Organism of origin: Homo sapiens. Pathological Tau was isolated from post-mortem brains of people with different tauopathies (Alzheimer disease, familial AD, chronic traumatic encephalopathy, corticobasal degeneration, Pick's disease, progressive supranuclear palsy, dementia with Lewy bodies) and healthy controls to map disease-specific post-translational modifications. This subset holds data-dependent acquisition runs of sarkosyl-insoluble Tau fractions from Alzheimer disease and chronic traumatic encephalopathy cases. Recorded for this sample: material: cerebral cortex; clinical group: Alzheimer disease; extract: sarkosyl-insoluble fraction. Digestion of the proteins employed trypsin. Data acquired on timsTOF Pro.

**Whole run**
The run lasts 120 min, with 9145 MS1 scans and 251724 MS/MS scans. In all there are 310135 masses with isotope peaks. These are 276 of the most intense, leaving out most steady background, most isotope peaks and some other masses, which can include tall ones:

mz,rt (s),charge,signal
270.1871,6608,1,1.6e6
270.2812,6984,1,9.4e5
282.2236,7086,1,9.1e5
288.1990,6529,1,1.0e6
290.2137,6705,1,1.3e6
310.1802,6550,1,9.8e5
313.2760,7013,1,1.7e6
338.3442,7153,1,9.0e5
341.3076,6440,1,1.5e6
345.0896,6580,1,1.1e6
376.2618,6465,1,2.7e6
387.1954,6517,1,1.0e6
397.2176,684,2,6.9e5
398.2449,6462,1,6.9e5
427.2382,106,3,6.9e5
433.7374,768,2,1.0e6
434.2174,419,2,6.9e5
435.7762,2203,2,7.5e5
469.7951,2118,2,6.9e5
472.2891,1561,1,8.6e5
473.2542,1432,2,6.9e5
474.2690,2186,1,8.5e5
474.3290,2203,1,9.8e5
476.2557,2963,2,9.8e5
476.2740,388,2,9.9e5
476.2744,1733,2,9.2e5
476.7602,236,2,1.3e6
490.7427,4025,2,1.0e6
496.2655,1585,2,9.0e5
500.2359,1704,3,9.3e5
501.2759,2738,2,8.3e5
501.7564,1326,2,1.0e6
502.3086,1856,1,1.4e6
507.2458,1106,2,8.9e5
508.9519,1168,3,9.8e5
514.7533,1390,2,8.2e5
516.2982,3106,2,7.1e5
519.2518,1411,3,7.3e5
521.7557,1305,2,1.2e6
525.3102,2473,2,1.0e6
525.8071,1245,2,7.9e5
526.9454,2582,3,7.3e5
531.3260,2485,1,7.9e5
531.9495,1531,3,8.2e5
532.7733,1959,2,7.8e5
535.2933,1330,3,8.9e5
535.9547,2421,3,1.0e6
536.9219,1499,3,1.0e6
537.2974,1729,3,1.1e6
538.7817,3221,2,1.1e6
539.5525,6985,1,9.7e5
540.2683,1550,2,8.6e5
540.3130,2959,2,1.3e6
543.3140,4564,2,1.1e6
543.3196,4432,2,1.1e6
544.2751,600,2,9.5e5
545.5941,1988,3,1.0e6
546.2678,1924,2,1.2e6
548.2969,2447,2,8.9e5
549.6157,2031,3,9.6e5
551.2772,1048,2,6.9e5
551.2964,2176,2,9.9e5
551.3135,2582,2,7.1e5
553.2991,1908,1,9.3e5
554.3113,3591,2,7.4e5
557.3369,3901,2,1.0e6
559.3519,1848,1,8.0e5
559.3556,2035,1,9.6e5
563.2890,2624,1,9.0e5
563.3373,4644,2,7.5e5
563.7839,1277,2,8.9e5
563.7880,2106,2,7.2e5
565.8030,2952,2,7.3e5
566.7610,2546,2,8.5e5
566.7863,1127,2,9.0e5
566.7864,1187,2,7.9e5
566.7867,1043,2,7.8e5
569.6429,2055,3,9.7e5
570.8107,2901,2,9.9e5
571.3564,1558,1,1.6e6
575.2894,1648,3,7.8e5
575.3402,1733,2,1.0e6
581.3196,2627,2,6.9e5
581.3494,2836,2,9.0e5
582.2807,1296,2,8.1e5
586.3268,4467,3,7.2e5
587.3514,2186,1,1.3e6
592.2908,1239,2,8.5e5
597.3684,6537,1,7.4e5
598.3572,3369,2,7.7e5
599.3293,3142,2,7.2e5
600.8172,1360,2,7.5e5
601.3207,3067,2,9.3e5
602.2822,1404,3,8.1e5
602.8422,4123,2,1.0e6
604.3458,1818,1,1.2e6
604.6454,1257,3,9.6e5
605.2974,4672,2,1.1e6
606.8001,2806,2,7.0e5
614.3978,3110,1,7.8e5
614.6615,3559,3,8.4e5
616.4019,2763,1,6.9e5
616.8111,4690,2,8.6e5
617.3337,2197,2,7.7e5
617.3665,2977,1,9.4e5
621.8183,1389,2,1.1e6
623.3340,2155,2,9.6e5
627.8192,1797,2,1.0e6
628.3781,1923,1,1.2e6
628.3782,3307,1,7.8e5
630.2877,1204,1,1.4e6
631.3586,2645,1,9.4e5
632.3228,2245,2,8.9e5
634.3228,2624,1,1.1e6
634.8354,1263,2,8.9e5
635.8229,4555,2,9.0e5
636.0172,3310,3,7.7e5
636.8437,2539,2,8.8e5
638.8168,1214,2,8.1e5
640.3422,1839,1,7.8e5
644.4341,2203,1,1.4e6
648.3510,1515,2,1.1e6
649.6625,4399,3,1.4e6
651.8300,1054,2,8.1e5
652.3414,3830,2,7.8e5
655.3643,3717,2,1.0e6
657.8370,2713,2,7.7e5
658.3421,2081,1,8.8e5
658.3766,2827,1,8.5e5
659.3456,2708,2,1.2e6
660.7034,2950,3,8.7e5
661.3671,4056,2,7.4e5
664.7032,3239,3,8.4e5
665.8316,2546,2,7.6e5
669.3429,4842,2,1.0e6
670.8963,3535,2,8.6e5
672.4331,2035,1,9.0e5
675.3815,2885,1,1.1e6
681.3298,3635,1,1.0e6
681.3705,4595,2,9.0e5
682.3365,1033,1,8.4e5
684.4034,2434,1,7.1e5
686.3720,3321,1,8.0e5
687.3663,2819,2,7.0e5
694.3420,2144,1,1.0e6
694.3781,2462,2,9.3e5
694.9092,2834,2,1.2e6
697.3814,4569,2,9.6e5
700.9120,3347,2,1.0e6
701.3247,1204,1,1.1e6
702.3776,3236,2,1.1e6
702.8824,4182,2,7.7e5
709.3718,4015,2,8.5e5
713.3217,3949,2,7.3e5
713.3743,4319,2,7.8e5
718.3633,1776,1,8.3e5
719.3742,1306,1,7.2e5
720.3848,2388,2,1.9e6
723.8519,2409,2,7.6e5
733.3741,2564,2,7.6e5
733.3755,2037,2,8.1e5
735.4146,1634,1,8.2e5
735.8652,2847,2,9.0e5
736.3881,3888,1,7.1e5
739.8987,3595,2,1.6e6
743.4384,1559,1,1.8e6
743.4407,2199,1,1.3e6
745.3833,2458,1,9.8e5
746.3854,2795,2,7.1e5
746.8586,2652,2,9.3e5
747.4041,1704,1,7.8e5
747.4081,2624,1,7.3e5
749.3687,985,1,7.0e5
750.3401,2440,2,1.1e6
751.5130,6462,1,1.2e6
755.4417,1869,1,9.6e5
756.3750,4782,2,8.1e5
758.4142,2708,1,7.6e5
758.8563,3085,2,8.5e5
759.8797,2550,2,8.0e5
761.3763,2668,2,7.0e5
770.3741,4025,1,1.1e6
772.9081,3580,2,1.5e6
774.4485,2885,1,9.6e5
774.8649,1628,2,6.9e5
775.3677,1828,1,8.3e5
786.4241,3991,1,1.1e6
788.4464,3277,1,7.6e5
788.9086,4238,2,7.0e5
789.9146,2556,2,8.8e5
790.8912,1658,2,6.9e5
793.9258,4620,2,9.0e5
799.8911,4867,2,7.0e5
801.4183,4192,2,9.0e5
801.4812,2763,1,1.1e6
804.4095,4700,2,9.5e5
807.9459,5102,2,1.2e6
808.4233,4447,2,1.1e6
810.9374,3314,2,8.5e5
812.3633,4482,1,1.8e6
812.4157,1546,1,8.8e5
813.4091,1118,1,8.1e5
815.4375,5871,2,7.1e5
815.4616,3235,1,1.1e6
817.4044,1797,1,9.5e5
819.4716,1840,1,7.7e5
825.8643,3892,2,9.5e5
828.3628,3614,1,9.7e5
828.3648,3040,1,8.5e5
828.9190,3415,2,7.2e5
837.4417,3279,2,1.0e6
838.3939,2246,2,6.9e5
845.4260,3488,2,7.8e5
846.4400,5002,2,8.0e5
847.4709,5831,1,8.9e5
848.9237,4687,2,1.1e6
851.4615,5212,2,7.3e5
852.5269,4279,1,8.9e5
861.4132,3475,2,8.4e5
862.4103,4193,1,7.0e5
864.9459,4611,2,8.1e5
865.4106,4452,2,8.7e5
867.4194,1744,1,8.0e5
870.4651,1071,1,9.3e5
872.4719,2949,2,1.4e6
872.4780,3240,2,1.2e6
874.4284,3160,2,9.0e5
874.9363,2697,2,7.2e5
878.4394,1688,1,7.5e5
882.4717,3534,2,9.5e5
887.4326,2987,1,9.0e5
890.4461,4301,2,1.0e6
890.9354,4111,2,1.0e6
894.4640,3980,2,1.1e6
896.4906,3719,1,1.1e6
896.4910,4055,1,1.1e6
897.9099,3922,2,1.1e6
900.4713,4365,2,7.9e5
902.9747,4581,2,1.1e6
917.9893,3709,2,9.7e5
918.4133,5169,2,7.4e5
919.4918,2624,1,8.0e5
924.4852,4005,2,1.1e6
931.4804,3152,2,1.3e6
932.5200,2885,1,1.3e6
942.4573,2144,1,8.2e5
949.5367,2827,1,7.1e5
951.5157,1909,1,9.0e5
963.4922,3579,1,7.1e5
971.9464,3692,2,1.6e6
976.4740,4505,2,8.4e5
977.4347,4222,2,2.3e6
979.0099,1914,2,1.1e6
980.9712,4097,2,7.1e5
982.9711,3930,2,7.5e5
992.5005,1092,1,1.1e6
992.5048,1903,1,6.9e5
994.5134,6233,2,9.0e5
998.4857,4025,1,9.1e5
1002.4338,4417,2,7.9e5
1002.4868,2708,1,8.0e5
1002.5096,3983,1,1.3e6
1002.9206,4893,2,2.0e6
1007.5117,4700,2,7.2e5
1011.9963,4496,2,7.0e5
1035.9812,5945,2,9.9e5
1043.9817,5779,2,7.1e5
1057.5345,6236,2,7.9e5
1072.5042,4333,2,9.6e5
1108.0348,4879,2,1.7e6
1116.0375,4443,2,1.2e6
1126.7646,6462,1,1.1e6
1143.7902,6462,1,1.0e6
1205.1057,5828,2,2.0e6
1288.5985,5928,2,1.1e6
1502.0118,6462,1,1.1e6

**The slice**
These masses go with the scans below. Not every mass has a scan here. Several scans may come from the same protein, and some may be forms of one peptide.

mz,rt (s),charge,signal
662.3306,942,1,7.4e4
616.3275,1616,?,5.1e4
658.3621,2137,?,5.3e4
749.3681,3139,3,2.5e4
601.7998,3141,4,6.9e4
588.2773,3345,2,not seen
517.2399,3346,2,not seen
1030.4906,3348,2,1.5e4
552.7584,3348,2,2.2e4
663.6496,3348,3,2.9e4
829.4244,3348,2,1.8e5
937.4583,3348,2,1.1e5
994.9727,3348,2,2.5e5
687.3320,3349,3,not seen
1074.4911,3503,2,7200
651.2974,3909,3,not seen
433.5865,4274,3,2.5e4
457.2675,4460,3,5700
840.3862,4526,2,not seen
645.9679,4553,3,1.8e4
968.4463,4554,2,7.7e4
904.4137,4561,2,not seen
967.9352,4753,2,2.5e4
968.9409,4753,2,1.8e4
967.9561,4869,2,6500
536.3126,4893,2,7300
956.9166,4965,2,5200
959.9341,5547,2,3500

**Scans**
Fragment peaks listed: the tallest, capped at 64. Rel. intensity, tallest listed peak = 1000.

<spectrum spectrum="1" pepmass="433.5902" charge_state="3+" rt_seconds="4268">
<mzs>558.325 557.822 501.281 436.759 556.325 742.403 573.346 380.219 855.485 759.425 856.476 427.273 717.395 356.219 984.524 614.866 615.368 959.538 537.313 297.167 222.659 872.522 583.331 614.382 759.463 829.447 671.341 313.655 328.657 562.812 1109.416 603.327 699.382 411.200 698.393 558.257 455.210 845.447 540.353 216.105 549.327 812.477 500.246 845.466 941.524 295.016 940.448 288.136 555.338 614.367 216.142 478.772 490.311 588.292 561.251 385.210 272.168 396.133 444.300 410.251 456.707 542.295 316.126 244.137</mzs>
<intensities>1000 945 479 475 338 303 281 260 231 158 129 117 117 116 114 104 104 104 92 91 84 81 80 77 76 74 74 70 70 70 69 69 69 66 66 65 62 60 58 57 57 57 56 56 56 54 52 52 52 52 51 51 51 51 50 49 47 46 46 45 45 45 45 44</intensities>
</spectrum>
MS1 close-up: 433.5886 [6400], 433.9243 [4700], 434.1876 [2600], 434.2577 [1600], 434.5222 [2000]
Shortlist:
#1 ALLELWELRR, 99%
Source protein: Spectrin alpha chain, non-erythrocytic 1 (SPTAN1, Q13813)
Ions assigned:
y3 444.300
y3^2 222.659
y4 573.346
y5 759.425
y5^2 380.219
y6 872.522
y6^2 436.759
y7^2 501.281
y8^2 557.822
y9^2 614.367
y3-17 427.273
y4-18 555.338
y4-17 556.325
y5-17 742.403
y6-17 855.485
y7-17 984.524
internal LLE 356.219
internal LELW 542.295
internal ELWE 558.257
y8^2 isotope 558.325

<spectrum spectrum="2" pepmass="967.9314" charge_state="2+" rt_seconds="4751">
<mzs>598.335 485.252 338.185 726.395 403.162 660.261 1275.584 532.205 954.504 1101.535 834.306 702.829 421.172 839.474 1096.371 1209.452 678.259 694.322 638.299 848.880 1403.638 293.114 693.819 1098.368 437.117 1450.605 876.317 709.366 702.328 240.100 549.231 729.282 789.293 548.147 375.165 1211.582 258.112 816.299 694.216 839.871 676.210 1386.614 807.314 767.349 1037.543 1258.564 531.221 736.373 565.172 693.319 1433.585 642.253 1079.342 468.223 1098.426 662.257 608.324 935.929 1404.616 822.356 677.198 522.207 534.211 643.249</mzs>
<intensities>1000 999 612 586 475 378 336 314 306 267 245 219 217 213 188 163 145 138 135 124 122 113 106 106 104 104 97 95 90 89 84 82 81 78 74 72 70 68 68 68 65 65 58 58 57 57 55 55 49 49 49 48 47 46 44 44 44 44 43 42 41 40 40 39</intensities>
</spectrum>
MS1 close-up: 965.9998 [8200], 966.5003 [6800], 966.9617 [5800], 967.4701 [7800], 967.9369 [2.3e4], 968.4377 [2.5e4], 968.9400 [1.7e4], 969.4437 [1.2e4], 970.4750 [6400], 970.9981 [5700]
Shortlist:
#1 [Gln->pyro-Glu]-QQYEQC[Propionamide]M[Oxidation]DLQLFYR, 99%
Source protein: Spectrin alpha chain, non-erythrocytic 1 (SPTAN1, Q13813)
Ions assigned:
y2 338.185
y3 485.252
y4 598.335
y5 726.395
y6 839.474
y7 954.504
y8 1101.535
y9 1275.584
y9^2 638.299
y10 1403.638
y10^2 702.328
b2 240.100
b3 403.162
b4 532.205
b5 660.261
b6 834.306
b8 1096.371
b9 1209.452
b11 1450.605
y3-17 468.223
y5-17 709.366
y8-64 1037.543
y9-64 1211.582
y9-17 1258.564
y10-17 1386.614
y10-18^2 693.319
y10-17^2 693.819
y12-17^2 839.871
b5-18 642.253
b6-18 816.299
b8-17 1079.342
b11-17 1433.585
a3 375.165
parent-64^2 935.929
internal YE 293.114
internal QYE 421.172
internal C[Propionamide]M[Oxidation]D 437.117
internal QYEQ 549.231
internal QC[Propionamide]M[Oxidation]D 565.172
y10-17^2 isotope 694.322

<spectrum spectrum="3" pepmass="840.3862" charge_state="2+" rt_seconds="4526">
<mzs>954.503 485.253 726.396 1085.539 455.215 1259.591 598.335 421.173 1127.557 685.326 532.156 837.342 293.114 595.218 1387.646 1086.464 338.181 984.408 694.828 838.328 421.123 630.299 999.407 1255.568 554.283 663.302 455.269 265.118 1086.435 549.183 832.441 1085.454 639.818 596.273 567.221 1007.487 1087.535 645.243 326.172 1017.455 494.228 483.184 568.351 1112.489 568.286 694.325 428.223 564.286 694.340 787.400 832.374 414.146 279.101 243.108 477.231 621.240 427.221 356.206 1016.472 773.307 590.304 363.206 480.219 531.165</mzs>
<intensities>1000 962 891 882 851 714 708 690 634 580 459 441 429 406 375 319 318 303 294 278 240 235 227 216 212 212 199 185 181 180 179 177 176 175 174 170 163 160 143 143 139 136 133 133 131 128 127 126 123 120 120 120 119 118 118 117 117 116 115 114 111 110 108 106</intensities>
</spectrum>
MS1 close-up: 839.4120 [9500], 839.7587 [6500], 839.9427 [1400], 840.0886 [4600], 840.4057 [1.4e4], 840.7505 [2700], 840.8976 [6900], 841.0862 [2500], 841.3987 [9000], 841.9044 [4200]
Against scan 2, the neutral mass is about 255.09 Da lighter. The peaks in common include scan 2's y2, y3, y4, y5 and y7.
Shortlist:
#1 YEQC[Propionamide]MDLQLFYR, 99%
Source protein: Spectrin alpha chain, non-erythrocytic 1 (SPTAN1, Q13813)
Ions assigned:
y2 338.181
y3 485.253
y4 598.335
y5 726.396
y7 954.503
y8 1085.539
y9 1259.591
y9^2 630.299
y10 1387.646
y10^2 694.325
b2 293.114
b3 421.173
b4 595.218
y10-18^2 685.326
a2 265.118
a4 567.221
internal C[Propionamide]MD 421.123
internal QC[Propionamide]MD 549.183

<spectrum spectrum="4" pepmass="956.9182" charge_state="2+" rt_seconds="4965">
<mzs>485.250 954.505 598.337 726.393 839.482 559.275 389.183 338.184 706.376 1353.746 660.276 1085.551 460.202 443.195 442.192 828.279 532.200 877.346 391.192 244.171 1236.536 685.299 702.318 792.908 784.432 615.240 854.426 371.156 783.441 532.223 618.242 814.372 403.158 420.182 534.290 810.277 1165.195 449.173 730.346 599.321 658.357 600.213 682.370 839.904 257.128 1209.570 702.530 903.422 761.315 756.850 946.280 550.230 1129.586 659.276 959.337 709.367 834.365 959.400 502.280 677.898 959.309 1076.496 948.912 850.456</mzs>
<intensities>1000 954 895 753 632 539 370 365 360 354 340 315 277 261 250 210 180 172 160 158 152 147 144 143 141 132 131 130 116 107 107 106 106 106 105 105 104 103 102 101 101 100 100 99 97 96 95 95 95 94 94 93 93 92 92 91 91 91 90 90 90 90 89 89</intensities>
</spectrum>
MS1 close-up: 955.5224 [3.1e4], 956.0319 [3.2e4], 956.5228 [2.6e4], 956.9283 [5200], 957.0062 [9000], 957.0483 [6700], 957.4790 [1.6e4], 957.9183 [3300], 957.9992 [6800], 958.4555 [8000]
Against scan 3, the neutral mass is about 233.06 Da heavier. Shared peaks include that scan's y2, y3, y4, y5, y7 and y8. Shifted by that mass: that scan's b4 to 828.279 (b6 here).
Shortlist:
#1 QQYEQC[Trioxidation]MDLQLFYR, 90%
Source protein: Spectrin alpha chain, non-erythrocytic 1 (SPTAN1, Q13813)
Ions assigned:
y2 338.184
y3 485.250
y4 598.337
y5 726.393
y6 839.482
y7 954.505
y8 1085.551
y9 1236.536
b2 257.128
b3 420.182
b6 828.279
b7 959.337
y5-17 709.367
b3-17 403.158
b4-17 532.200
b5-18 659.276
b6-18 810.277

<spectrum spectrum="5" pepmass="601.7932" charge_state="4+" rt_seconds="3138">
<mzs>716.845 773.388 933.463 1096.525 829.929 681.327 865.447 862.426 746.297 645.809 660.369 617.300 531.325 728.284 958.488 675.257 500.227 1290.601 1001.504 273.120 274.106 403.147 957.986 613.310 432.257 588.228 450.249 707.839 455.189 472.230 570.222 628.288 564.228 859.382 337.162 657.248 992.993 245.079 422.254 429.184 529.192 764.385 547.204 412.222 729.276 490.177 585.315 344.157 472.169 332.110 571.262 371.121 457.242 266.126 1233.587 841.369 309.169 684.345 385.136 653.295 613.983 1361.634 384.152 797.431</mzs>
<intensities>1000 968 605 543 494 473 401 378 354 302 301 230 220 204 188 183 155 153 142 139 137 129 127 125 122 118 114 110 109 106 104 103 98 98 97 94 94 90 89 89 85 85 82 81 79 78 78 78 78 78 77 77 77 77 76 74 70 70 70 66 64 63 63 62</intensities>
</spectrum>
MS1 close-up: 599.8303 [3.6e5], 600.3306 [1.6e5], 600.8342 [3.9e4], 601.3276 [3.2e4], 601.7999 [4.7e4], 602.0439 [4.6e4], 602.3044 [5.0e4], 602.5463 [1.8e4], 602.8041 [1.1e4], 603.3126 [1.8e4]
Shortlist:
#1 SADESGQALLAAGHYASDEVREK, 99%
Source protein: Spectrin alpha chain, non-erythrocytic 1 (SPTAN1, Q13813)
Ions assigned:
y3 432.257
y4 531.325
y5 660.369
y7 862.426
y8 933.463
y9 1096.525
y10 1233.587
y10^2 617.300
y11 1290.601
y11^2 645.809
y12 1361.634
y12^2 681.327
y13^2 716.845
y14^2 773.388
y15^2 829.929
y16^2 865.447
y18^2 957.986
y19^2 1001.504
b3 274.106
b4 403.147
b5 490.177
b6 547.204
b7 675.257
b8 746.297
b9 859.382
y13-18^2 707.839
y14-18^2 764.385
y19-17^2 992.993
b4-18 385.136
b5-18 472.169
b6-18 529.192
b7-18 657.248
b8-18 728.284
b8-17 729.276
b9-18 841.369
internal DE 245.079
internal AGH 266.126
internal SGQ 273.120
internal DES 332.110
internal AAGH 337.162
internal SGQA 344.157
y18^2 isotope 958.488

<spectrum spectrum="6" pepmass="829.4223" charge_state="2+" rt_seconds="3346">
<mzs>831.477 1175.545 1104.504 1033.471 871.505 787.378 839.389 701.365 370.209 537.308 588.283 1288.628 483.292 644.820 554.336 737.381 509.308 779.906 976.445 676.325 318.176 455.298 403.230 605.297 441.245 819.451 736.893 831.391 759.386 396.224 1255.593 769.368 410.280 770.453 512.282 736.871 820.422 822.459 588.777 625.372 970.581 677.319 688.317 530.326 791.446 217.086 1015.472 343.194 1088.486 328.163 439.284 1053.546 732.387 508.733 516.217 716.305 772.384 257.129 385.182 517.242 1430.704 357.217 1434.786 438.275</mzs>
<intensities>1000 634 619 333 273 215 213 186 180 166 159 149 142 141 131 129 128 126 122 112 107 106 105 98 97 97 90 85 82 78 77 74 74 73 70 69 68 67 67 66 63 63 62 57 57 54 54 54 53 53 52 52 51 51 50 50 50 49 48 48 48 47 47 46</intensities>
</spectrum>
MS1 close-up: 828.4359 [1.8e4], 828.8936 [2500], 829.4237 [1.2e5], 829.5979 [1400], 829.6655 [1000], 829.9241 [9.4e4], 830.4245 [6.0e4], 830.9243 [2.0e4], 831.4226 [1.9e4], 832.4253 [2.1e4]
Shortlist:
#1 GQALLAAGHYASDEVR, 99%
Source protein: Spectrin alpha chain, non-erythrocytic 1 (SPTAN1, Q13813)
Ions assigned:
y3 403.230
y5 605.297
y6 676.325
y7 839.389
y8 976.445
y9 1033.471
y9^2 517.242
y10 1104.504
y11 1175.545
y11^2 588.283
y12 1288.628
y12^2 644.820
y13^2 701.365
y14^2 736.871
b3 257.129
b4 370.209
b5 483.292
b6 554.336
b7 625.372
b9 819.451
b11 1053.546
b13 1255.593
y9-18 1015.472
y9-17^2 508.733
b6-17 537.308
a5 455.298
parent-18^2 820.422

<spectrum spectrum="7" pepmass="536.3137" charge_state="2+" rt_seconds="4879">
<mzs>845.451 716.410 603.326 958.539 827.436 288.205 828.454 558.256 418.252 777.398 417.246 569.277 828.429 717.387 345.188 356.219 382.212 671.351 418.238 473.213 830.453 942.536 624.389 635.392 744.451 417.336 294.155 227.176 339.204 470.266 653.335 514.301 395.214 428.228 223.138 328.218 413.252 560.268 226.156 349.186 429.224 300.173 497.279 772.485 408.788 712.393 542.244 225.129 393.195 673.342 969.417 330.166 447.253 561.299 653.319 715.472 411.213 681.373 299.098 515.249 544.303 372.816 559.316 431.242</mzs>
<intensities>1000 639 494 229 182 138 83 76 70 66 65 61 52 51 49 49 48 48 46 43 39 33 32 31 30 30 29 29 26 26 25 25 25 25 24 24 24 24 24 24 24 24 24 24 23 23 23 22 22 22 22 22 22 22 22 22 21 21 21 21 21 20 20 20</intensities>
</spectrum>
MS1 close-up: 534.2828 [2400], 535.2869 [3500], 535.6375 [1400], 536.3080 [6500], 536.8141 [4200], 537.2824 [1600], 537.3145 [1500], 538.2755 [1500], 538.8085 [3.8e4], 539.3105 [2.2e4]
Shortlist:
#1 LLELWELR, 99%
Source protein: Spectrin alpha chain, non-erythrocytic 1 (SPTAN1, Q13813)
Ions assigned:
y2 288.205
y3 417.246
y4 603.326
y5 716.410
y6 845.451
y7 958.539
b2 227.176
b3 356.219
y6-18 827.436
y6-17 828.429
internal LW 300.173
internal ELWE 558.256

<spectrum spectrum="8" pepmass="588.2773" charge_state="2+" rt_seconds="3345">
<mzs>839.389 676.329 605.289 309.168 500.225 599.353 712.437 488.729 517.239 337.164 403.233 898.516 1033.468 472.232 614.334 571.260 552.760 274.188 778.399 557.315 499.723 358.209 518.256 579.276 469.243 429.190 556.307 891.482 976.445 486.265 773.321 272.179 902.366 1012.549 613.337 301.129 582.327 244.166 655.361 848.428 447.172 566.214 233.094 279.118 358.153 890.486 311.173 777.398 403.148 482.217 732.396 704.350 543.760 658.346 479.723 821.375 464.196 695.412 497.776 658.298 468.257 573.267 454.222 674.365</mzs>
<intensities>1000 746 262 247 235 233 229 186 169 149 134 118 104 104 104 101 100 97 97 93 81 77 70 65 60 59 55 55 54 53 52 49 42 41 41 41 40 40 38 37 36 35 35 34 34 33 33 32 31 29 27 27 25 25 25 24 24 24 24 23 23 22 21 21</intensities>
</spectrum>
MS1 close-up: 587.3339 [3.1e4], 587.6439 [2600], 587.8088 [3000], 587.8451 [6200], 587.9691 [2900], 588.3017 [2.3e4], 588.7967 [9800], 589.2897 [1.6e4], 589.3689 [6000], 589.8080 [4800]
Relative to scan 6, the neutral mass is about 482.29 Da lighter. Recurring here: scan 6's y3, y5, y6, y7, y8, y9 and y9^2. Moved by the same mass: scan 6's b9 to 337.164 (b4 here), b11 to 571.260 (b6 here), b13 to 773.321 (b8 here).
Shortlist:
#1 AAGHYASDEVR, 99%
Source protein: Spectrin alpha chain, non-erythrocytic 1 (SPTAN1, Q13813)
Ions assigned:
y2 274.188
y3 403.233
y4 518.256
y5 605.289
y6 676.329
y7 839.389
y8 976.445
y8^2 488.729
y9 1033.468
y9^2 517.239
y10^2 552.760
b4 337.164
b5 500.225
b6 571.260
b7 658.298
b8 773.321
b9 902.366
y7-18 821.375
y8-18^2 479.723
y10-18^2 543.760
b5-18 482.217
a4 309.168
a5 472.232
parent-18^2 579.276
internal HY 301.129
internal GHY 358.153
internal ASDE 403.148
internal AGHY 429.190

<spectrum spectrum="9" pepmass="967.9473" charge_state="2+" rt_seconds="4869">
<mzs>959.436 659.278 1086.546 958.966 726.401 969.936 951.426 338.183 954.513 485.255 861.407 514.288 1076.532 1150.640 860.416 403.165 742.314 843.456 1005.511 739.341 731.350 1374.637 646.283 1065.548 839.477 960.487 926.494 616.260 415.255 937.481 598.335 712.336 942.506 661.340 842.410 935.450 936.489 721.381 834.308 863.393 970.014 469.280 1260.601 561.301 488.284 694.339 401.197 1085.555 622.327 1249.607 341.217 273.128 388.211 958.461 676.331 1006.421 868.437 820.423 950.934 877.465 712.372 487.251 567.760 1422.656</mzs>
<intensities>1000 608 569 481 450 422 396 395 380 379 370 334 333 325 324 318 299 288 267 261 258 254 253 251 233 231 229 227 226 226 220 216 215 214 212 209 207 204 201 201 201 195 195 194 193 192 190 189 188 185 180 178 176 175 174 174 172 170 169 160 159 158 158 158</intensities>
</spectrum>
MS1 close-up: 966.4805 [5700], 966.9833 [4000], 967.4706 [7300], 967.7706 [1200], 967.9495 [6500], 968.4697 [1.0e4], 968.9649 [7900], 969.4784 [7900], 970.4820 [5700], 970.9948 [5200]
The same precursor as scan 2, but 2 min later. Recurring here: that scan's b3, b6, y2, y3, y4, y5, y6 and y7.
Shortlist:
#1 [Gln->pyro-Glu]-QQYEQC[Propionamide]M[Oxidation]DLQLFYR, 90%
Source protein: Spectrin alpha chain, non-erythrocytic 1 (SPTAN1, Q13813)
Ions assigned:
y2 338.183
y3 485.255
y4 598.335
y5 726.401
y6 839.477
y7 954.513
b3 403.165
b6 834.308
y7-18 936.489
y7-17 937.481

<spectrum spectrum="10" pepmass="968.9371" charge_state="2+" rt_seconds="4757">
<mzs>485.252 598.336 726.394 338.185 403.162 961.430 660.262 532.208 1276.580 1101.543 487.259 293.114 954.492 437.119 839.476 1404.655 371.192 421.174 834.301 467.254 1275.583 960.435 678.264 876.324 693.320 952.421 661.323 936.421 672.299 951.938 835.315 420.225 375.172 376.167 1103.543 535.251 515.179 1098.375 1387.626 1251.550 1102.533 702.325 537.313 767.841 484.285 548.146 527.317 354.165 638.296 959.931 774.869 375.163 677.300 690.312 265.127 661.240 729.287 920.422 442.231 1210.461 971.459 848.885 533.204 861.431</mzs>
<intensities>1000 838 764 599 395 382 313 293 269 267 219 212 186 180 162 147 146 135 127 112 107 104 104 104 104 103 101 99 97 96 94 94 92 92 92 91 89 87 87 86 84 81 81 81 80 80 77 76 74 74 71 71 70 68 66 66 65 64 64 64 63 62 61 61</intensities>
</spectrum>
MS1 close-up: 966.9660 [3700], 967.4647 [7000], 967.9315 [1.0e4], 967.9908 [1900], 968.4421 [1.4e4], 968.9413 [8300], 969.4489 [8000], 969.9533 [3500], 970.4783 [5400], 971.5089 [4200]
Against scan 4, this peptide measures about 24.04 Da heavier. The peaks in common include scan 4's y2, y3, y4, y5, y6 and y7.
Shortlist:
#1 Q[Deamidated]QYEQC[Propionamide]MDLQLFYR, 90%
#2 QQ[Deamidated]YEQC[Propionamide]MDLQLFYR, 10%
Source protein: Spectrin alpha chain, non-erythrocytic 1 (SPTAN1, Q13813)
Ions assigned (first sequence):
y2 338.185
y3 485.252
y4 598.336
y5 726.394
y6 839.476
y7 954.492
y10 1387.626
b3 421.174
b5 678.264
b8 1098.375
b3-18 403.162
b4-18 532.208
b5-18 660.262
b5-17 661.240
b6-18 834.301
parent-18^2 959.931
parent-17^2 960.435
internal YE 293.114

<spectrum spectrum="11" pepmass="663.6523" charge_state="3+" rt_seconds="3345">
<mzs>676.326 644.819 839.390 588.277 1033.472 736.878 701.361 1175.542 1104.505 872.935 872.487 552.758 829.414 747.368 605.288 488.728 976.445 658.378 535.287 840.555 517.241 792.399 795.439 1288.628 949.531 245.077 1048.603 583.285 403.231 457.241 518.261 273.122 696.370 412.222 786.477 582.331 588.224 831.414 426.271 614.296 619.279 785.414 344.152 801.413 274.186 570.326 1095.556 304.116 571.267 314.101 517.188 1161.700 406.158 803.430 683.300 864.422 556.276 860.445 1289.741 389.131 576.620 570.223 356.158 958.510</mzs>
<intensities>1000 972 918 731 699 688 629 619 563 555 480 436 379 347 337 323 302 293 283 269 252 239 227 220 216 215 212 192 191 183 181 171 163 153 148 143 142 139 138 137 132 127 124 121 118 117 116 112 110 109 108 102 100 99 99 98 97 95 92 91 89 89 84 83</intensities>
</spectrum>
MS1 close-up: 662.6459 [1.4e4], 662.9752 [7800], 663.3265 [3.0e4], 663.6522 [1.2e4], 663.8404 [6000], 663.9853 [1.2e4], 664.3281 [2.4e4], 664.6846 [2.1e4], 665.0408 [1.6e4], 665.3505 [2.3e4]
Relative to scan 6, this peptide measures about 331.11 Da heavier. The two peak together, so the shorter may have broken off the longer in the ion source. Shared peaks include scan 6's y9^2, y10, y11, y11^2, y12, y12^2, y13^2 and y14^2. Moved by the same mass: scan 6's b3 to 588.224 (b6 here).
Shortlist:
#1 DESGQALLAAGHYASDEVR, 99%
Source protein: Spectrin alpha chain, non-erythrocytic 1 (SPTAN1, Q13813)
Ions assigned:
y2 274.186
y3 403.231
y4 518.261
y5 605.288
y6 676.326
y7 839.390
y8 976.445
y8^2 488.728
y9 1033.472
y9^2 517.241
y10 1104.505
y10^2 552.758
y11 1175.542
y11^2 588.277
y12 1288.628
y12^2 644.819
y13^2 701.361
y14^2 736.878
y16^2 829.414
y17^2 872.935
b2 245.077
b4 389.131
b5 517.188
b6 588.224
y15-17^2 792.399
y17-17^2 864.422
b3-18 314.101
b7-18 683.300
a3 304.116
internal SGQ 273.122
internal QALL 426.271

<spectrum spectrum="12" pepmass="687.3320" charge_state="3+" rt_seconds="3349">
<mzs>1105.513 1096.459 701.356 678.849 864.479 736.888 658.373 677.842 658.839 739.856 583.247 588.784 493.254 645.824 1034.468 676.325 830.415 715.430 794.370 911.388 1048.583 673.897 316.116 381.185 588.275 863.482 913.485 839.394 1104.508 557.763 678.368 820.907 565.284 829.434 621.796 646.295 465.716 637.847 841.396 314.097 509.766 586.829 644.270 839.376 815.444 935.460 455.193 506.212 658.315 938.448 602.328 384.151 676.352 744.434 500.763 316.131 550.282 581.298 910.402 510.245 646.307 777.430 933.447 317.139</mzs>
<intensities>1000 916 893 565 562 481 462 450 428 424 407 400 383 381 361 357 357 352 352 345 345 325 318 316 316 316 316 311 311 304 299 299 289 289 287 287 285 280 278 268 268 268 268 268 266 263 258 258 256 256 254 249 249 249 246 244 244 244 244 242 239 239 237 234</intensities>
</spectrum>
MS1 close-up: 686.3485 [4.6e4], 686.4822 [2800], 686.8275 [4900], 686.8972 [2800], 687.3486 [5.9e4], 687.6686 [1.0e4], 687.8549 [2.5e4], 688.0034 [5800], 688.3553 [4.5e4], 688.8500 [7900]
Relative to scan 11, this peptide measures about 71.04 Da heavier. Recurring here: scan 11's y6, y7, y10, y11^2, y13^2, y14^2 and y16^2. Shifted by that mass: that scan's b2 to 316.116 (b3 here).
Shortlist:
#1 ADESGQALLAAGHYASDEVR, 80%
Source protein: Spectrin alpha chain, non-erythrocytic 1 (SPTAN1, Q13813), if the peptide is right
Ions assigned:
y6 676.325
y7 839.394
y10 1104.508
y11^2 588.275
y13^2 701.356
y14^2 736.888
y16^2 829.434
b3 316.116
y6-18 658.315
y16-17^2 820.907
b10-18 938.448

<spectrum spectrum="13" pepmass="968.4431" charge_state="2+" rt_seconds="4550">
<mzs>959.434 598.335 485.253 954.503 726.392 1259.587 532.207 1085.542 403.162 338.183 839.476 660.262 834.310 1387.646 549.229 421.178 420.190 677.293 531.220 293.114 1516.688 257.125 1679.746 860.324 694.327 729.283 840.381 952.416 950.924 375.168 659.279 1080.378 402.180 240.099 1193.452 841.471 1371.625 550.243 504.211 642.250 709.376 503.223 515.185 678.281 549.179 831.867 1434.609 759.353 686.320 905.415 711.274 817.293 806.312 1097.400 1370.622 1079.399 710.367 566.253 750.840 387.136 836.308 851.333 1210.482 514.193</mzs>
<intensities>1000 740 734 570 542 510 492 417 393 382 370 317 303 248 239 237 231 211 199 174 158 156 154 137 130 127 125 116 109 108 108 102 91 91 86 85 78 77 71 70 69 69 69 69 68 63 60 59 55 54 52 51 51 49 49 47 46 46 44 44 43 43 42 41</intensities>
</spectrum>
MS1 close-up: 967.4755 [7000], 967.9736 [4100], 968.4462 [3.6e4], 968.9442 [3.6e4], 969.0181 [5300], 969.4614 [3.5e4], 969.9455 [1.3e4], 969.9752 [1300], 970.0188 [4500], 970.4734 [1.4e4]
Compared with scan 10, the neutral mass is about 0.99 Da lighter. The peaks in common include scan 10's y2, y3, y4, y5, y6, y7 and y10. Shifted by that mass: scan 10's b3 to 420.190, b8 to 1097.400.
Shortlist:
#1 QQYEQC[Propionamide]MDLQLFYR, 99%
Source protein: Spectrin alpha chain, non-erythrocytic 1 (SPTAN1, Q13813)
Ions assigned:
y2 338.183
y3 485.253
y4 598.335
y5 726.392
y6 839.476
y7 954.503
y8 1085.542
y9 1259.587
y10 1387.646
y10^2 694.327
y11 1516.688
y12 1679.746
y12^2 840.381
b2 257.125
b3 420.190
b4 549.229
b5 677.293
b6 851.333
b8 1097.400
b9 1210.482
y10-17 1370.622
y12-17^2 831.867
b2-17 240.099
b3-18 402.180
b3-17 403.162
b4-18 531.220
b4-17 532.207
b5-18 659.279
b5-17 660.262
b6-17 834.310
b8-18 1079.399
b8-17 1080.378
b9-17 1193.452
b11-17 1434.609
parent-18^2 959.434
internal YE 293.114
internal QC[Propionamide]MD 549.179
y10-17 isotope 1371.625

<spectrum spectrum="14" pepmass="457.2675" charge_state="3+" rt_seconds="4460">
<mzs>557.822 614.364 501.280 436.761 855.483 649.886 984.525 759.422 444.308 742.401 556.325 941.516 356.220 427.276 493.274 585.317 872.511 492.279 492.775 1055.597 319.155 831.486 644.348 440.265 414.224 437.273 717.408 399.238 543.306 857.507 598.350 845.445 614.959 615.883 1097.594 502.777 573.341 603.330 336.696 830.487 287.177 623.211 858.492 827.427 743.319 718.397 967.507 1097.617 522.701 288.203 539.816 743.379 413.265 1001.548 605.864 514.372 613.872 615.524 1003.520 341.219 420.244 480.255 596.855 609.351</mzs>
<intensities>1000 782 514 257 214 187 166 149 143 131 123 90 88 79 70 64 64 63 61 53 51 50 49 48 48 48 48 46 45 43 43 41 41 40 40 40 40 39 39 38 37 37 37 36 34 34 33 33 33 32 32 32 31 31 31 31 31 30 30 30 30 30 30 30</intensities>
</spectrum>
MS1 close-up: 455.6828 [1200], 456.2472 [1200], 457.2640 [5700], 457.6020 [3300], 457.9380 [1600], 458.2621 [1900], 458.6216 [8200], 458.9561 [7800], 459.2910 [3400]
Against scan 1, this peptide measures about 71.03 Da heavier. The peaks in common include scan 1's y3, y4, y5, y6, y6^2, y7^2, y8^2 and y9^2.
Shortlist:
#1 AALLELWELRR, 99%
Source protein: Spectrin alpha chain, non-erythrocytic 1 (SPTAN1, Q13813)
Ions assigned:
y3 444.308
y4 573.341
y4^2 287.177
y5 759.422
y6 872.511
y6^2 436.761
y7 1001.548
y7^2 501.280
y8^2 557.822
y9^2 614.364
y10^2 649.886
b10^2 598.350
y3-17 427.276
y4-17 556.325
y5-17 742.401
y6-17 855.483
y7-17 984.525
y7-18^2 492.279
y7-17^2 492.775
y8-17 1097.617
internal LLE 356.220
internal ELR 399.238
internal WELR 585.317
y7-17^2 isotope 493.274

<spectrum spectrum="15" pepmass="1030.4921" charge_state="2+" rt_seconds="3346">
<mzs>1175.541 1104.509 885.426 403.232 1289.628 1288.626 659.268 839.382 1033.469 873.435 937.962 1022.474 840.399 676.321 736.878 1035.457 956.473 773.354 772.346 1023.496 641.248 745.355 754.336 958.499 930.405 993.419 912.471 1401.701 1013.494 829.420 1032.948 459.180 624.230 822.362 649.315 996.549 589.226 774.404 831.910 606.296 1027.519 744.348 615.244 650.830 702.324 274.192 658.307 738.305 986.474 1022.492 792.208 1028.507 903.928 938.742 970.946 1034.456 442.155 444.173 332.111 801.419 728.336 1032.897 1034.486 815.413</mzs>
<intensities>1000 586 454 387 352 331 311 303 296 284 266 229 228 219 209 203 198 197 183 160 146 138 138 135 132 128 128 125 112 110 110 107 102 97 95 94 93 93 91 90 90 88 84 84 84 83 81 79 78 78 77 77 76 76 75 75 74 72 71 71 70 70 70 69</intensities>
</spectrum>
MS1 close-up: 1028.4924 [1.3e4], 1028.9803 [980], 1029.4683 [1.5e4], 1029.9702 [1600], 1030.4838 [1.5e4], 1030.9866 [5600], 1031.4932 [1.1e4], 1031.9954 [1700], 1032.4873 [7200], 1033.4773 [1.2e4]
Compared with scan 11, this peptide measures about 71.03 Da heavier. Recurring here: that scan's y6, y7, y9, y10, y11, y12, y14^2 and y16^2. Moved by the same mass: scan 11's b6 to 659.268 (b7 here).
Shortlist:
#1 ADESGQALLAAGHYASDEVR, 99%
Source protein: Spectrin alpha chain, non-erythrocytic 1 (SPTAN1, Q13813)
Ions assigned:
y2 274.192
y3 403.232
y6 676.321
y7 839.382
y9 1033.469
y10 1104.509
y11 1175.541
y12 1288.626
y13 1401.701
y14^2 736.878
y16^2 829.420
b7 659.268
b8 772.346
b9 885.426
b10 956.473
b11 1027.519
b15^2 728.336
y6-18 658.307
y7-17 822.362
y19-17^2 986.474
b5-18 442.155
b7-18 641.248
b8-18 754.336
a8 744.348
internal DES 332.111
y12 isotope 1289.628

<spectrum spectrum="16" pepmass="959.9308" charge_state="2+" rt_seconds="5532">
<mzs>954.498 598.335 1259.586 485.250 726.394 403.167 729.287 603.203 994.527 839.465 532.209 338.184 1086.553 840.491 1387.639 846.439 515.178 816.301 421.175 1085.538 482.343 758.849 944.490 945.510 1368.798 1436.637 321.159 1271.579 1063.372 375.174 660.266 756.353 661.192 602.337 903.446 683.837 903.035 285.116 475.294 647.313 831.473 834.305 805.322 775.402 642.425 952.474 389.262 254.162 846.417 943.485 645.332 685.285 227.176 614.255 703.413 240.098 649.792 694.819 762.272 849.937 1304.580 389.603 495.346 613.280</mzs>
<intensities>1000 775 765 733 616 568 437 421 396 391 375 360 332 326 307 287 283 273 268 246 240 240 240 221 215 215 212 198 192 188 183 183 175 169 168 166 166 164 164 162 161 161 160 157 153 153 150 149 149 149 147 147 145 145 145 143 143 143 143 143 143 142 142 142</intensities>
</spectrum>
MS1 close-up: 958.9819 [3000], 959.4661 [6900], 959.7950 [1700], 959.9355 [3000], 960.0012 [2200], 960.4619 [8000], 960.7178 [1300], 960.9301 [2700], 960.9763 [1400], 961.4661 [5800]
Compared with scan 2, this peptide measures about 16.00 Da lighter. Recurring here: scan 2's b5, b6, y2, y3, y4, y5, y6 and y7. Shifted by that mass: scan 2's y8 to 1085.538, y9 to 1259.586, y10 to 1387.639.
Shortlist:
#1 [Gln->pyro-Glu]-QQYEQC[Propionamide]MDLQLFYR, 99%
Source protein: Spectrin alpha chain, non-erythrocytic 1 (SPTAN1, Q13813)
Ions assigned:
y2 338.184
y3 485.250
y4 598.335
y5 726.394
y6 839.465
y7 954.498
y8 1085.538
y9 1259.586
y10 1387.639
y11^2 758.849
b2 240.098
b3 403.167
b4 532.209
b5 660.266
b6 834.305
y2-17 321.159
b4-17 515.178
b6-18 816.301
a3 375.174

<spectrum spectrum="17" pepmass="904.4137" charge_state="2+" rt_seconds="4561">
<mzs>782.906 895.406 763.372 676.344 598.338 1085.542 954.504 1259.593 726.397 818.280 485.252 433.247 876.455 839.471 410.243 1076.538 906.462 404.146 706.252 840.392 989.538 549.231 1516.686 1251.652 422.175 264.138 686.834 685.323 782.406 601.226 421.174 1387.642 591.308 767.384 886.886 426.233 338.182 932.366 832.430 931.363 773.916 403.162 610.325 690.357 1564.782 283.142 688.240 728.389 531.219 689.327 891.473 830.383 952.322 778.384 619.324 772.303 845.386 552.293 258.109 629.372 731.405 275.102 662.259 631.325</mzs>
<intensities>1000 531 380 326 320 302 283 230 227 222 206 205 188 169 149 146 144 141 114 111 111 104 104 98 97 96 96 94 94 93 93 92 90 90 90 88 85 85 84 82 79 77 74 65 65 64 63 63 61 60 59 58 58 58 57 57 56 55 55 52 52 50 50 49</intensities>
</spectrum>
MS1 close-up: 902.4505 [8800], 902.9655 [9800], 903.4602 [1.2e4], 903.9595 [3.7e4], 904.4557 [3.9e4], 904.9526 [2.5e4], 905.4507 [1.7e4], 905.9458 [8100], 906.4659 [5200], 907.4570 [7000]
Compared with scan 3, this peptide measures about 128.05 Da heavier. Shared peaks include scan 3's y2, y3, y4, y5, y7, y8, y9 and y10. Shifted by that mass: that scan's b2 to 421.174 (b3 here), b3 to 549.231 (b4 here).
Shortlist:
#1 QYEQC[Propionamide]MDLQLFYR, 99%
Source protein: Spectrin alpha chain, non-erythrocytic 1 (SPTAN1, Q13813)
Ions assigned:
y2 338.182
y3 485.252
y4 598.338
y5 726.397
y6 839.471
y7 954.504
y8 1085.542
y9 1259.593
y10 1387.642
y11 1516.686
y12^2 840.392
b3 421.174
b4 549.231
y10-18^2 685.323
b2-17 275.102
b3-18 403.162
b3-17 404.146
b4-18 531.219
b5-17 706.252
b7-17 952.322
a2 264.138
parent-18^2 895.406
internal EQ 258.109

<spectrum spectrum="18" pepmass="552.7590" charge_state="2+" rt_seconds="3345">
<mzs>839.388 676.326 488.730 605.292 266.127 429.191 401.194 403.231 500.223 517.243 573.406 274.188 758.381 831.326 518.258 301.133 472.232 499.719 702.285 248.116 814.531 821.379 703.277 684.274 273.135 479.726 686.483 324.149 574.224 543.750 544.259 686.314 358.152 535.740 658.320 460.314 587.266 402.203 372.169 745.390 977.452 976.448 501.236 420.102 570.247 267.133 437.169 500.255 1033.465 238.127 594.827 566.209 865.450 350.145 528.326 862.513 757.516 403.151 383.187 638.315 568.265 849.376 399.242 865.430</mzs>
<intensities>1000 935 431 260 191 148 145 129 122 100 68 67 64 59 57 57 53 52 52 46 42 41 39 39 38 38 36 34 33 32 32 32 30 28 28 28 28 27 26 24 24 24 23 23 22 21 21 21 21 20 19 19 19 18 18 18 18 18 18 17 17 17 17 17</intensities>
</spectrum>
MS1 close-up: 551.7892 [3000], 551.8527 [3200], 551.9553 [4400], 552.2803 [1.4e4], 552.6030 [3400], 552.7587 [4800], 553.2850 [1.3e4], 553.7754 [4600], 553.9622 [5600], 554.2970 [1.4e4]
Compared with scan 8, the neutral mass is about 71.04 Da lighter. Shared peaks include that scan's y4, y5, y6, y7, y8, y8^2, y9 and y9^2. Shifted by that mass: that scan's b4 to 266.127 (b3 here), b5 to 429.191 (b4 here), b6 to 500.223 (b5 here), b7 to 587.266 (b6 here), b8 to 702.285 (b7 here).
Shortlist:
#1 AGHYASDEVR, 99%
Source protein: Spectrin alpha chain, non-erythrocytic 1 (SPTAN1, Q13813)
Ions assigned:
y2 274.188
y3 403.231
y4 518.258
y5 605.292
y6 676.326
y7 839.388
y8 976.448
y8^2 488.730
y9 1033.465
y9^2 517.243
b3 266.127
b4 429.191
b5 500.223
b6 587.266
b7 702.285
b8 831.326
y4-18 500.255
y4-17 501.236
y6-18 658.320
y7-18 821.379
y8-18^2 479.726
b3-18 248.116
b7-18 684.274
a3 238.127
a4 401.194
a5 472.232
parent-18^2 543.750
internal HY-28 273.135
internal HY 301.133
internal GHY 358.152
internal HYA 372.169
internal YASD 437.169
y8 isotope 977.452

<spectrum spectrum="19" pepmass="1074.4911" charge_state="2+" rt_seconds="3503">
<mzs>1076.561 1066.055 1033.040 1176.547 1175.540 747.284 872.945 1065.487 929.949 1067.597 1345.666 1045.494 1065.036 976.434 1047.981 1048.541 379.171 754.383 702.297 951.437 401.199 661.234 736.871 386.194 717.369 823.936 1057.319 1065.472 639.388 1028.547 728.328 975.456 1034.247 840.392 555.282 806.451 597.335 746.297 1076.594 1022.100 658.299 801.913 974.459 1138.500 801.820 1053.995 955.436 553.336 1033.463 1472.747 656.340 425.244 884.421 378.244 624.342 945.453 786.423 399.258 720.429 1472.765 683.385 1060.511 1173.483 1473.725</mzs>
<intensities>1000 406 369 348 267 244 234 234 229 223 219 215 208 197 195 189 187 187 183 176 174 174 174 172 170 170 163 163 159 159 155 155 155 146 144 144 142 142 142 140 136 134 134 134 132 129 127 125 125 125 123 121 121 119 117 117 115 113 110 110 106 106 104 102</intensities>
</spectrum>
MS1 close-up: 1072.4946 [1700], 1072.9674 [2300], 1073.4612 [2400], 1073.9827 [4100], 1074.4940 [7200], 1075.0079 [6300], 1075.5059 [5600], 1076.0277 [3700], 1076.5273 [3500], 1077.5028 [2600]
Shortlist:
#1 SADESGQALLAAGHYASDEVR with an M+1 precursor, 30%
#2 SADESGQ[Deamidated]ALLAAGHYASDEVR, 15%
Source protein: Spectrin alpha chain, non-erythrocytic 1 (SPTAN1, Q13813), if the peptide is right
Ions assigned (first sequence):
y8 976.434
y9 1033.463
y11 1175.540
y14 1472.747
y14^2 736.871
y17^2 872.945
b8 746.297
b10-17 955.436
parent-17^2 1065.487
y11 isotope 1176.547

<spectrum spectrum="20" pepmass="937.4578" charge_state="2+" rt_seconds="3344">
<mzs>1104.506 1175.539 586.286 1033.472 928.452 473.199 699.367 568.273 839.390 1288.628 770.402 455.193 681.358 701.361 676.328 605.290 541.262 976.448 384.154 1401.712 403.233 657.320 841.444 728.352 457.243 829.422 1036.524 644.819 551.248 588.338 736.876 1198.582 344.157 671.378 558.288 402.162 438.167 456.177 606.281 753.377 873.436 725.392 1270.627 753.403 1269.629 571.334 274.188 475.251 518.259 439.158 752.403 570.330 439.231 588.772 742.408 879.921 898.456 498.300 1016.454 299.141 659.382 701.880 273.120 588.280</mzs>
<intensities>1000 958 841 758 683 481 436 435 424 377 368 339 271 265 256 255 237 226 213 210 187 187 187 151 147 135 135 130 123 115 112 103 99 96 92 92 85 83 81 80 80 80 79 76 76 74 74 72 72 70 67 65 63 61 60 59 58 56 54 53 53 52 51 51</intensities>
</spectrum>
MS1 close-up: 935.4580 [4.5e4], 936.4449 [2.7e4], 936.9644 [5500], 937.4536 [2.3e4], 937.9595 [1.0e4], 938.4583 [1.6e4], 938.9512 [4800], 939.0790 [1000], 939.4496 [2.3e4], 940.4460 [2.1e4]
Against scan 11, the neutral mass is about 115.03 Da lighter. The two peak together, so the shorter may have broken off the longer in the ion source. The peaks in common include that scan's y10, y11, y11^2, y12, y12^2, y13^2, y14^2 and y16^2. Moved by the same mass: that scan's b5 to 402.162 (b4 here), b6 to 473.199 (b5 here).
Shortlist:
#1 ESGQALLAAGHYASDEVR, 99%
Source protein: Spectrin alpha chain, non-erythrocytic 1 (SPTAN1, Q13813)
Ions assigned:
y2 274.188
y3 403.233
y4 518.259
y5 605.290
y6 676.328
y7 839.390
y8 976.448
y9 1033.472
y10 1104.506
y11 1175.539
y11^2 588.280
y12 1288.628
y12^2 644.819
y13 1401.712
y13^2 701.361
y14^2 736.876
y16^2 829.422
b4 402.162
b5 473.199
b6 586.286
b7 699.367
b8 770.402
b9 841.444
b10 898.456
b12 1198.582
b13 1269.629
y9-17 1016.454
y12-18 1270.627
b4-18 384.154
b5-18 455.193
b5-17 456.177
b6-18 568.273
b7-18 681.358
b8-18 752.403
b8-17 753.377
a6 558.288
a7 671.378
a8 742.408
parent-18^2 928.452
internal SGQ 273.120
internal SGQA 344.157

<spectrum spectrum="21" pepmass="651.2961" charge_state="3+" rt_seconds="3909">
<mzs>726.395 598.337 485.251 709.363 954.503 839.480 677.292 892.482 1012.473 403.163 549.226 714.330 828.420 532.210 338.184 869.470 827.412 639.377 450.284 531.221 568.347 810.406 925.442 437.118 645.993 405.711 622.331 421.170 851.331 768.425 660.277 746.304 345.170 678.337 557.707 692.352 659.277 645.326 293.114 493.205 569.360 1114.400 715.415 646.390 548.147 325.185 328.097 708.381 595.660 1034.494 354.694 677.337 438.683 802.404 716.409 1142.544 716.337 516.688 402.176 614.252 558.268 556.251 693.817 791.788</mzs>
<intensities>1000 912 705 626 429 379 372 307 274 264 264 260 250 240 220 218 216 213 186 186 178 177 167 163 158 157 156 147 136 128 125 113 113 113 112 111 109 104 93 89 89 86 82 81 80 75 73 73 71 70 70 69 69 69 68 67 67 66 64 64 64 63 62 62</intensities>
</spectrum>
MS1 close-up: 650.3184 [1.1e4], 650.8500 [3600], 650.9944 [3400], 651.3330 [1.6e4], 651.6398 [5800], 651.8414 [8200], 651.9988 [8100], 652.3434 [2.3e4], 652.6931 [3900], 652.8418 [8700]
Relative to scan 13, this peptide measures about 15.99 Da heavier. The peaks in common include scan 13's b5, b6, y2, y3, y4, y5, y6 and y7.
Shortlist:
#1 QQYEQC[Propionamide]M[Oxidation]DLQLFYR, 99%
Source protein: Spectrin alpha chain, non-erythrocytic 1 (SPTAN1, Q13813)
Ions assigned:
y2 338.184
y3 485.251
y4 598.337
y5 726.395
y6 839.480
y7 954.503
b4 549.226
b5 677.292
b6 851.331
y5-17 709.363
y10-17^2 693.817
b3-18 402.176
b3-17 403.163
b4-18 531.221
b4-17 532.210
b5-18 659.277
internal YE 293.114
internal QYE 421.170
internal C[Propionamide]M[Oxidation]D 437.118

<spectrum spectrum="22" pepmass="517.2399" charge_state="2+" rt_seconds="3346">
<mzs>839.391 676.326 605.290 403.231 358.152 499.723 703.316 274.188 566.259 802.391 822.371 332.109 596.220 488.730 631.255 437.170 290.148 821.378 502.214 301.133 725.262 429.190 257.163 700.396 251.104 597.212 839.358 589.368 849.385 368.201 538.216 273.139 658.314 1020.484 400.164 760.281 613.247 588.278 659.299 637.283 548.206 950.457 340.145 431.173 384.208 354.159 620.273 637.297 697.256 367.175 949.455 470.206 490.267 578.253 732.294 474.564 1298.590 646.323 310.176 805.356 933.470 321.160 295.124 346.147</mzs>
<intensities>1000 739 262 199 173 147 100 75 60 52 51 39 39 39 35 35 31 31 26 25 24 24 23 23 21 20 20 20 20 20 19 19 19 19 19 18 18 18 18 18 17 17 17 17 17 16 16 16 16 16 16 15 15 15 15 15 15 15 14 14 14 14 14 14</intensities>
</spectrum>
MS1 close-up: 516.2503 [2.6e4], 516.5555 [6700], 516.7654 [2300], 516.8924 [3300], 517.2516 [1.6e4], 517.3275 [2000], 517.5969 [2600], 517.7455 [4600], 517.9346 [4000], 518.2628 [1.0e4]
Relative to scan 18, this peptide measures about 71.04 Da lighter. Shared peaks include scan 18's y2, y3, y5, y6, y7 and y8^2. Shifted by that mass: that scan's b4 to 358.152 (b3 here), b5 to 429.190 (b4 here), b7 to 631.255 (b6 here).
Shortlist:
#1 GHYASDEVR, 99%
Source protein: Spectrin alpha chain, non-erythrocytic 1 (SPTAN1, Q13813)
Ions assigned:
y2 274.188
y3 403.231
y5 605.290
y6 676.326
y7 839.391
y8^2 488.730
b3 358.152
b4 429.190
b6 631.255
y2-17 257.163
y6-18 658.314
y6-17 659.299
y7-18 821.378
y7-17 822.371
b3-18 340.145
internal SDE 332.109
internal YASD 437.170

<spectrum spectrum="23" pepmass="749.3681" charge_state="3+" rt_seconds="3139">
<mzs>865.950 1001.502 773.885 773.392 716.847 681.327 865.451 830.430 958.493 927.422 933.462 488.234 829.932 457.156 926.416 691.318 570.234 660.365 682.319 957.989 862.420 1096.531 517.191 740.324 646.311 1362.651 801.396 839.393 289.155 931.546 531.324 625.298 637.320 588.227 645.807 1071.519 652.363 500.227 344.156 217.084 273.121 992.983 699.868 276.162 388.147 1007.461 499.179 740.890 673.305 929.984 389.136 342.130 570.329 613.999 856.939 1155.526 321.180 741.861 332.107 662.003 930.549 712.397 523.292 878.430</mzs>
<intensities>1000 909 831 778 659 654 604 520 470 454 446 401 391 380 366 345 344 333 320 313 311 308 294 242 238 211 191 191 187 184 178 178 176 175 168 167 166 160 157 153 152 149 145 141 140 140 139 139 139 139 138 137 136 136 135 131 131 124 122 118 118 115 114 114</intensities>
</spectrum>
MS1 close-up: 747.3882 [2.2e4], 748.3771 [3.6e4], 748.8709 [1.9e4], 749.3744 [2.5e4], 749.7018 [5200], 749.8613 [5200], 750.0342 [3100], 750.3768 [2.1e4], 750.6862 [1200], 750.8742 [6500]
Compared with scan 5, this peptide measures about 158.06 Da lighter. Shared peaks include scan 5's y11^2, y12^2, y13^2, y14^2, y15^2, y16^2, y18^2 and y19^2. Shifted by that mass: that scan's b5 to 332.107 (b3 here), b6 to 389.136 (b4 here), b7 to 517.191 (b5 here), b8 to 588.227 (b6 here).
Shortlist:
#1 DESGQALLAAGHYASDEVREK, 99%
Source protein: Spectrin alpha chain, non-erythrocytic 1 (SPTAN1, Q13813)
Ions assigned:
y4 531.324
y5 660.365
y7 862.420
y8 933.462
y9 1096.531
y11^2 645.807
y12^2 681.327
y13^2 716.847
y14^2 773.392
y15^2 829.932
y16^2 865.451
y18^2 957.989
y19^2 1001.502
b3 332.107
b4 389.136
b5 517.191
b6 588.227
y16-17^2 856.939
y19-17^2 992.983
b5-18 499.179
a2 217.084
internal SGQ 273.121
internal SGQA 344.156
y11^2 isotope 646.311
y15^2 isotope 830.430
y16^2 isotope 865.950
y18^2 isotope 958.493

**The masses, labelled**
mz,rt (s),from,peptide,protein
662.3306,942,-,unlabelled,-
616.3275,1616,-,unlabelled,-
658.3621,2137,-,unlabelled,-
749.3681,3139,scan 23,DESGQALLAAGHYASDEVREK,SPTAN1
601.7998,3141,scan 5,SADESGQALLAAGHYASDEVREK,SPTAN1
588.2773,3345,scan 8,AAGHYASDEVR,SPTAN1
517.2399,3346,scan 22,GHYASDEVR,SPTAN1
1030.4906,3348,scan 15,ADESGQALLAAGHYASDEVR,SPTAN1
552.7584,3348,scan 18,AGHYASDEVR,SPTAN1
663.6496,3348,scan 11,DESGQALLAAGHYASDEVR,SPTAN1
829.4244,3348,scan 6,GQALLAAGHYASDEVR,SPTAN1
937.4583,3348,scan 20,ESGQALLAAGHYASDEVR,SPTAN1
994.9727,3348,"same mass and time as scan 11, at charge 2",DESGQALLAAGHYASDEVR,SPTAN1
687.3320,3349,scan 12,ADESGQALLAAGHYASDEVR (uncertain),"SPTAN1, if the peptide is right"
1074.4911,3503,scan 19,SADESGQALLAAGHYASDEVR with an M+1 precursor (only a guess),"SPTAN1, if the peptide is right"
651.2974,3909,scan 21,QQYEQC[Propionamide]M[Oxidation]DLQLFYR,SPTAN1
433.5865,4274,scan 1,ALLELWELRR,SPTAN1
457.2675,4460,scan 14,AALLELWELRR,SPTAN1
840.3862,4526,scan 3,YEQC[Propionamide]MDLQLFYR,SPTAN1
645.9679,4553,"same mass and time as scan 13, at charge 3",QQYEQC[Propionamide]MDLQLFYR,SPTAN1
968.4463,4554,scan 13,QQYEQC[Propionamide]MDLQLFYR,SPTAN1
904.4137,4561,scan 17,QYEQC[Propionamide]MDLQLFYR,SPTAN1
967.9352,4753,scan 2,[Gln->pyro-Glu]-QQYEQC[Propionamide]M[Oxidation]DLQLFYR,SPTAN1
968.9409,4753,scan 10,Q[Deamidated]QYEQC[Propionamide]MDLQLFYR (site uncertain),SPTAN1
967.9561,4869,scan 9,[Gln->pyro-Glu]-QQYEQC[Propionamide]M[Oxidation]DLQLFYR,SPTAN1
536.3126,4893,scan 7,LLELWELR,SPTAN1
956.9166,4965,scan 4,QQYEQC[Trioxidation]MDLQLFYR,SPTAN1
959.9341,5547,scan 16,[Gln->pyro-Glu]-QQYEQC[Propionamide]MDLQLFYR,SPTAN1

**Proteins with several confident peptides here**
- Scans 1, 2, 3, 4, 5, 6, 7, 8, 9, 10, 11, 13, 14, 15, 16, 17, 18, 20, 21, 22 and 23: 15 peptides of Spectrin alpha chain, non-erythrocytic 1 (SPTAN1, Q13813). These scans cover residues 419-441 and 450-474 of its 2472 residues. Scans 12 and 19 may belong here too.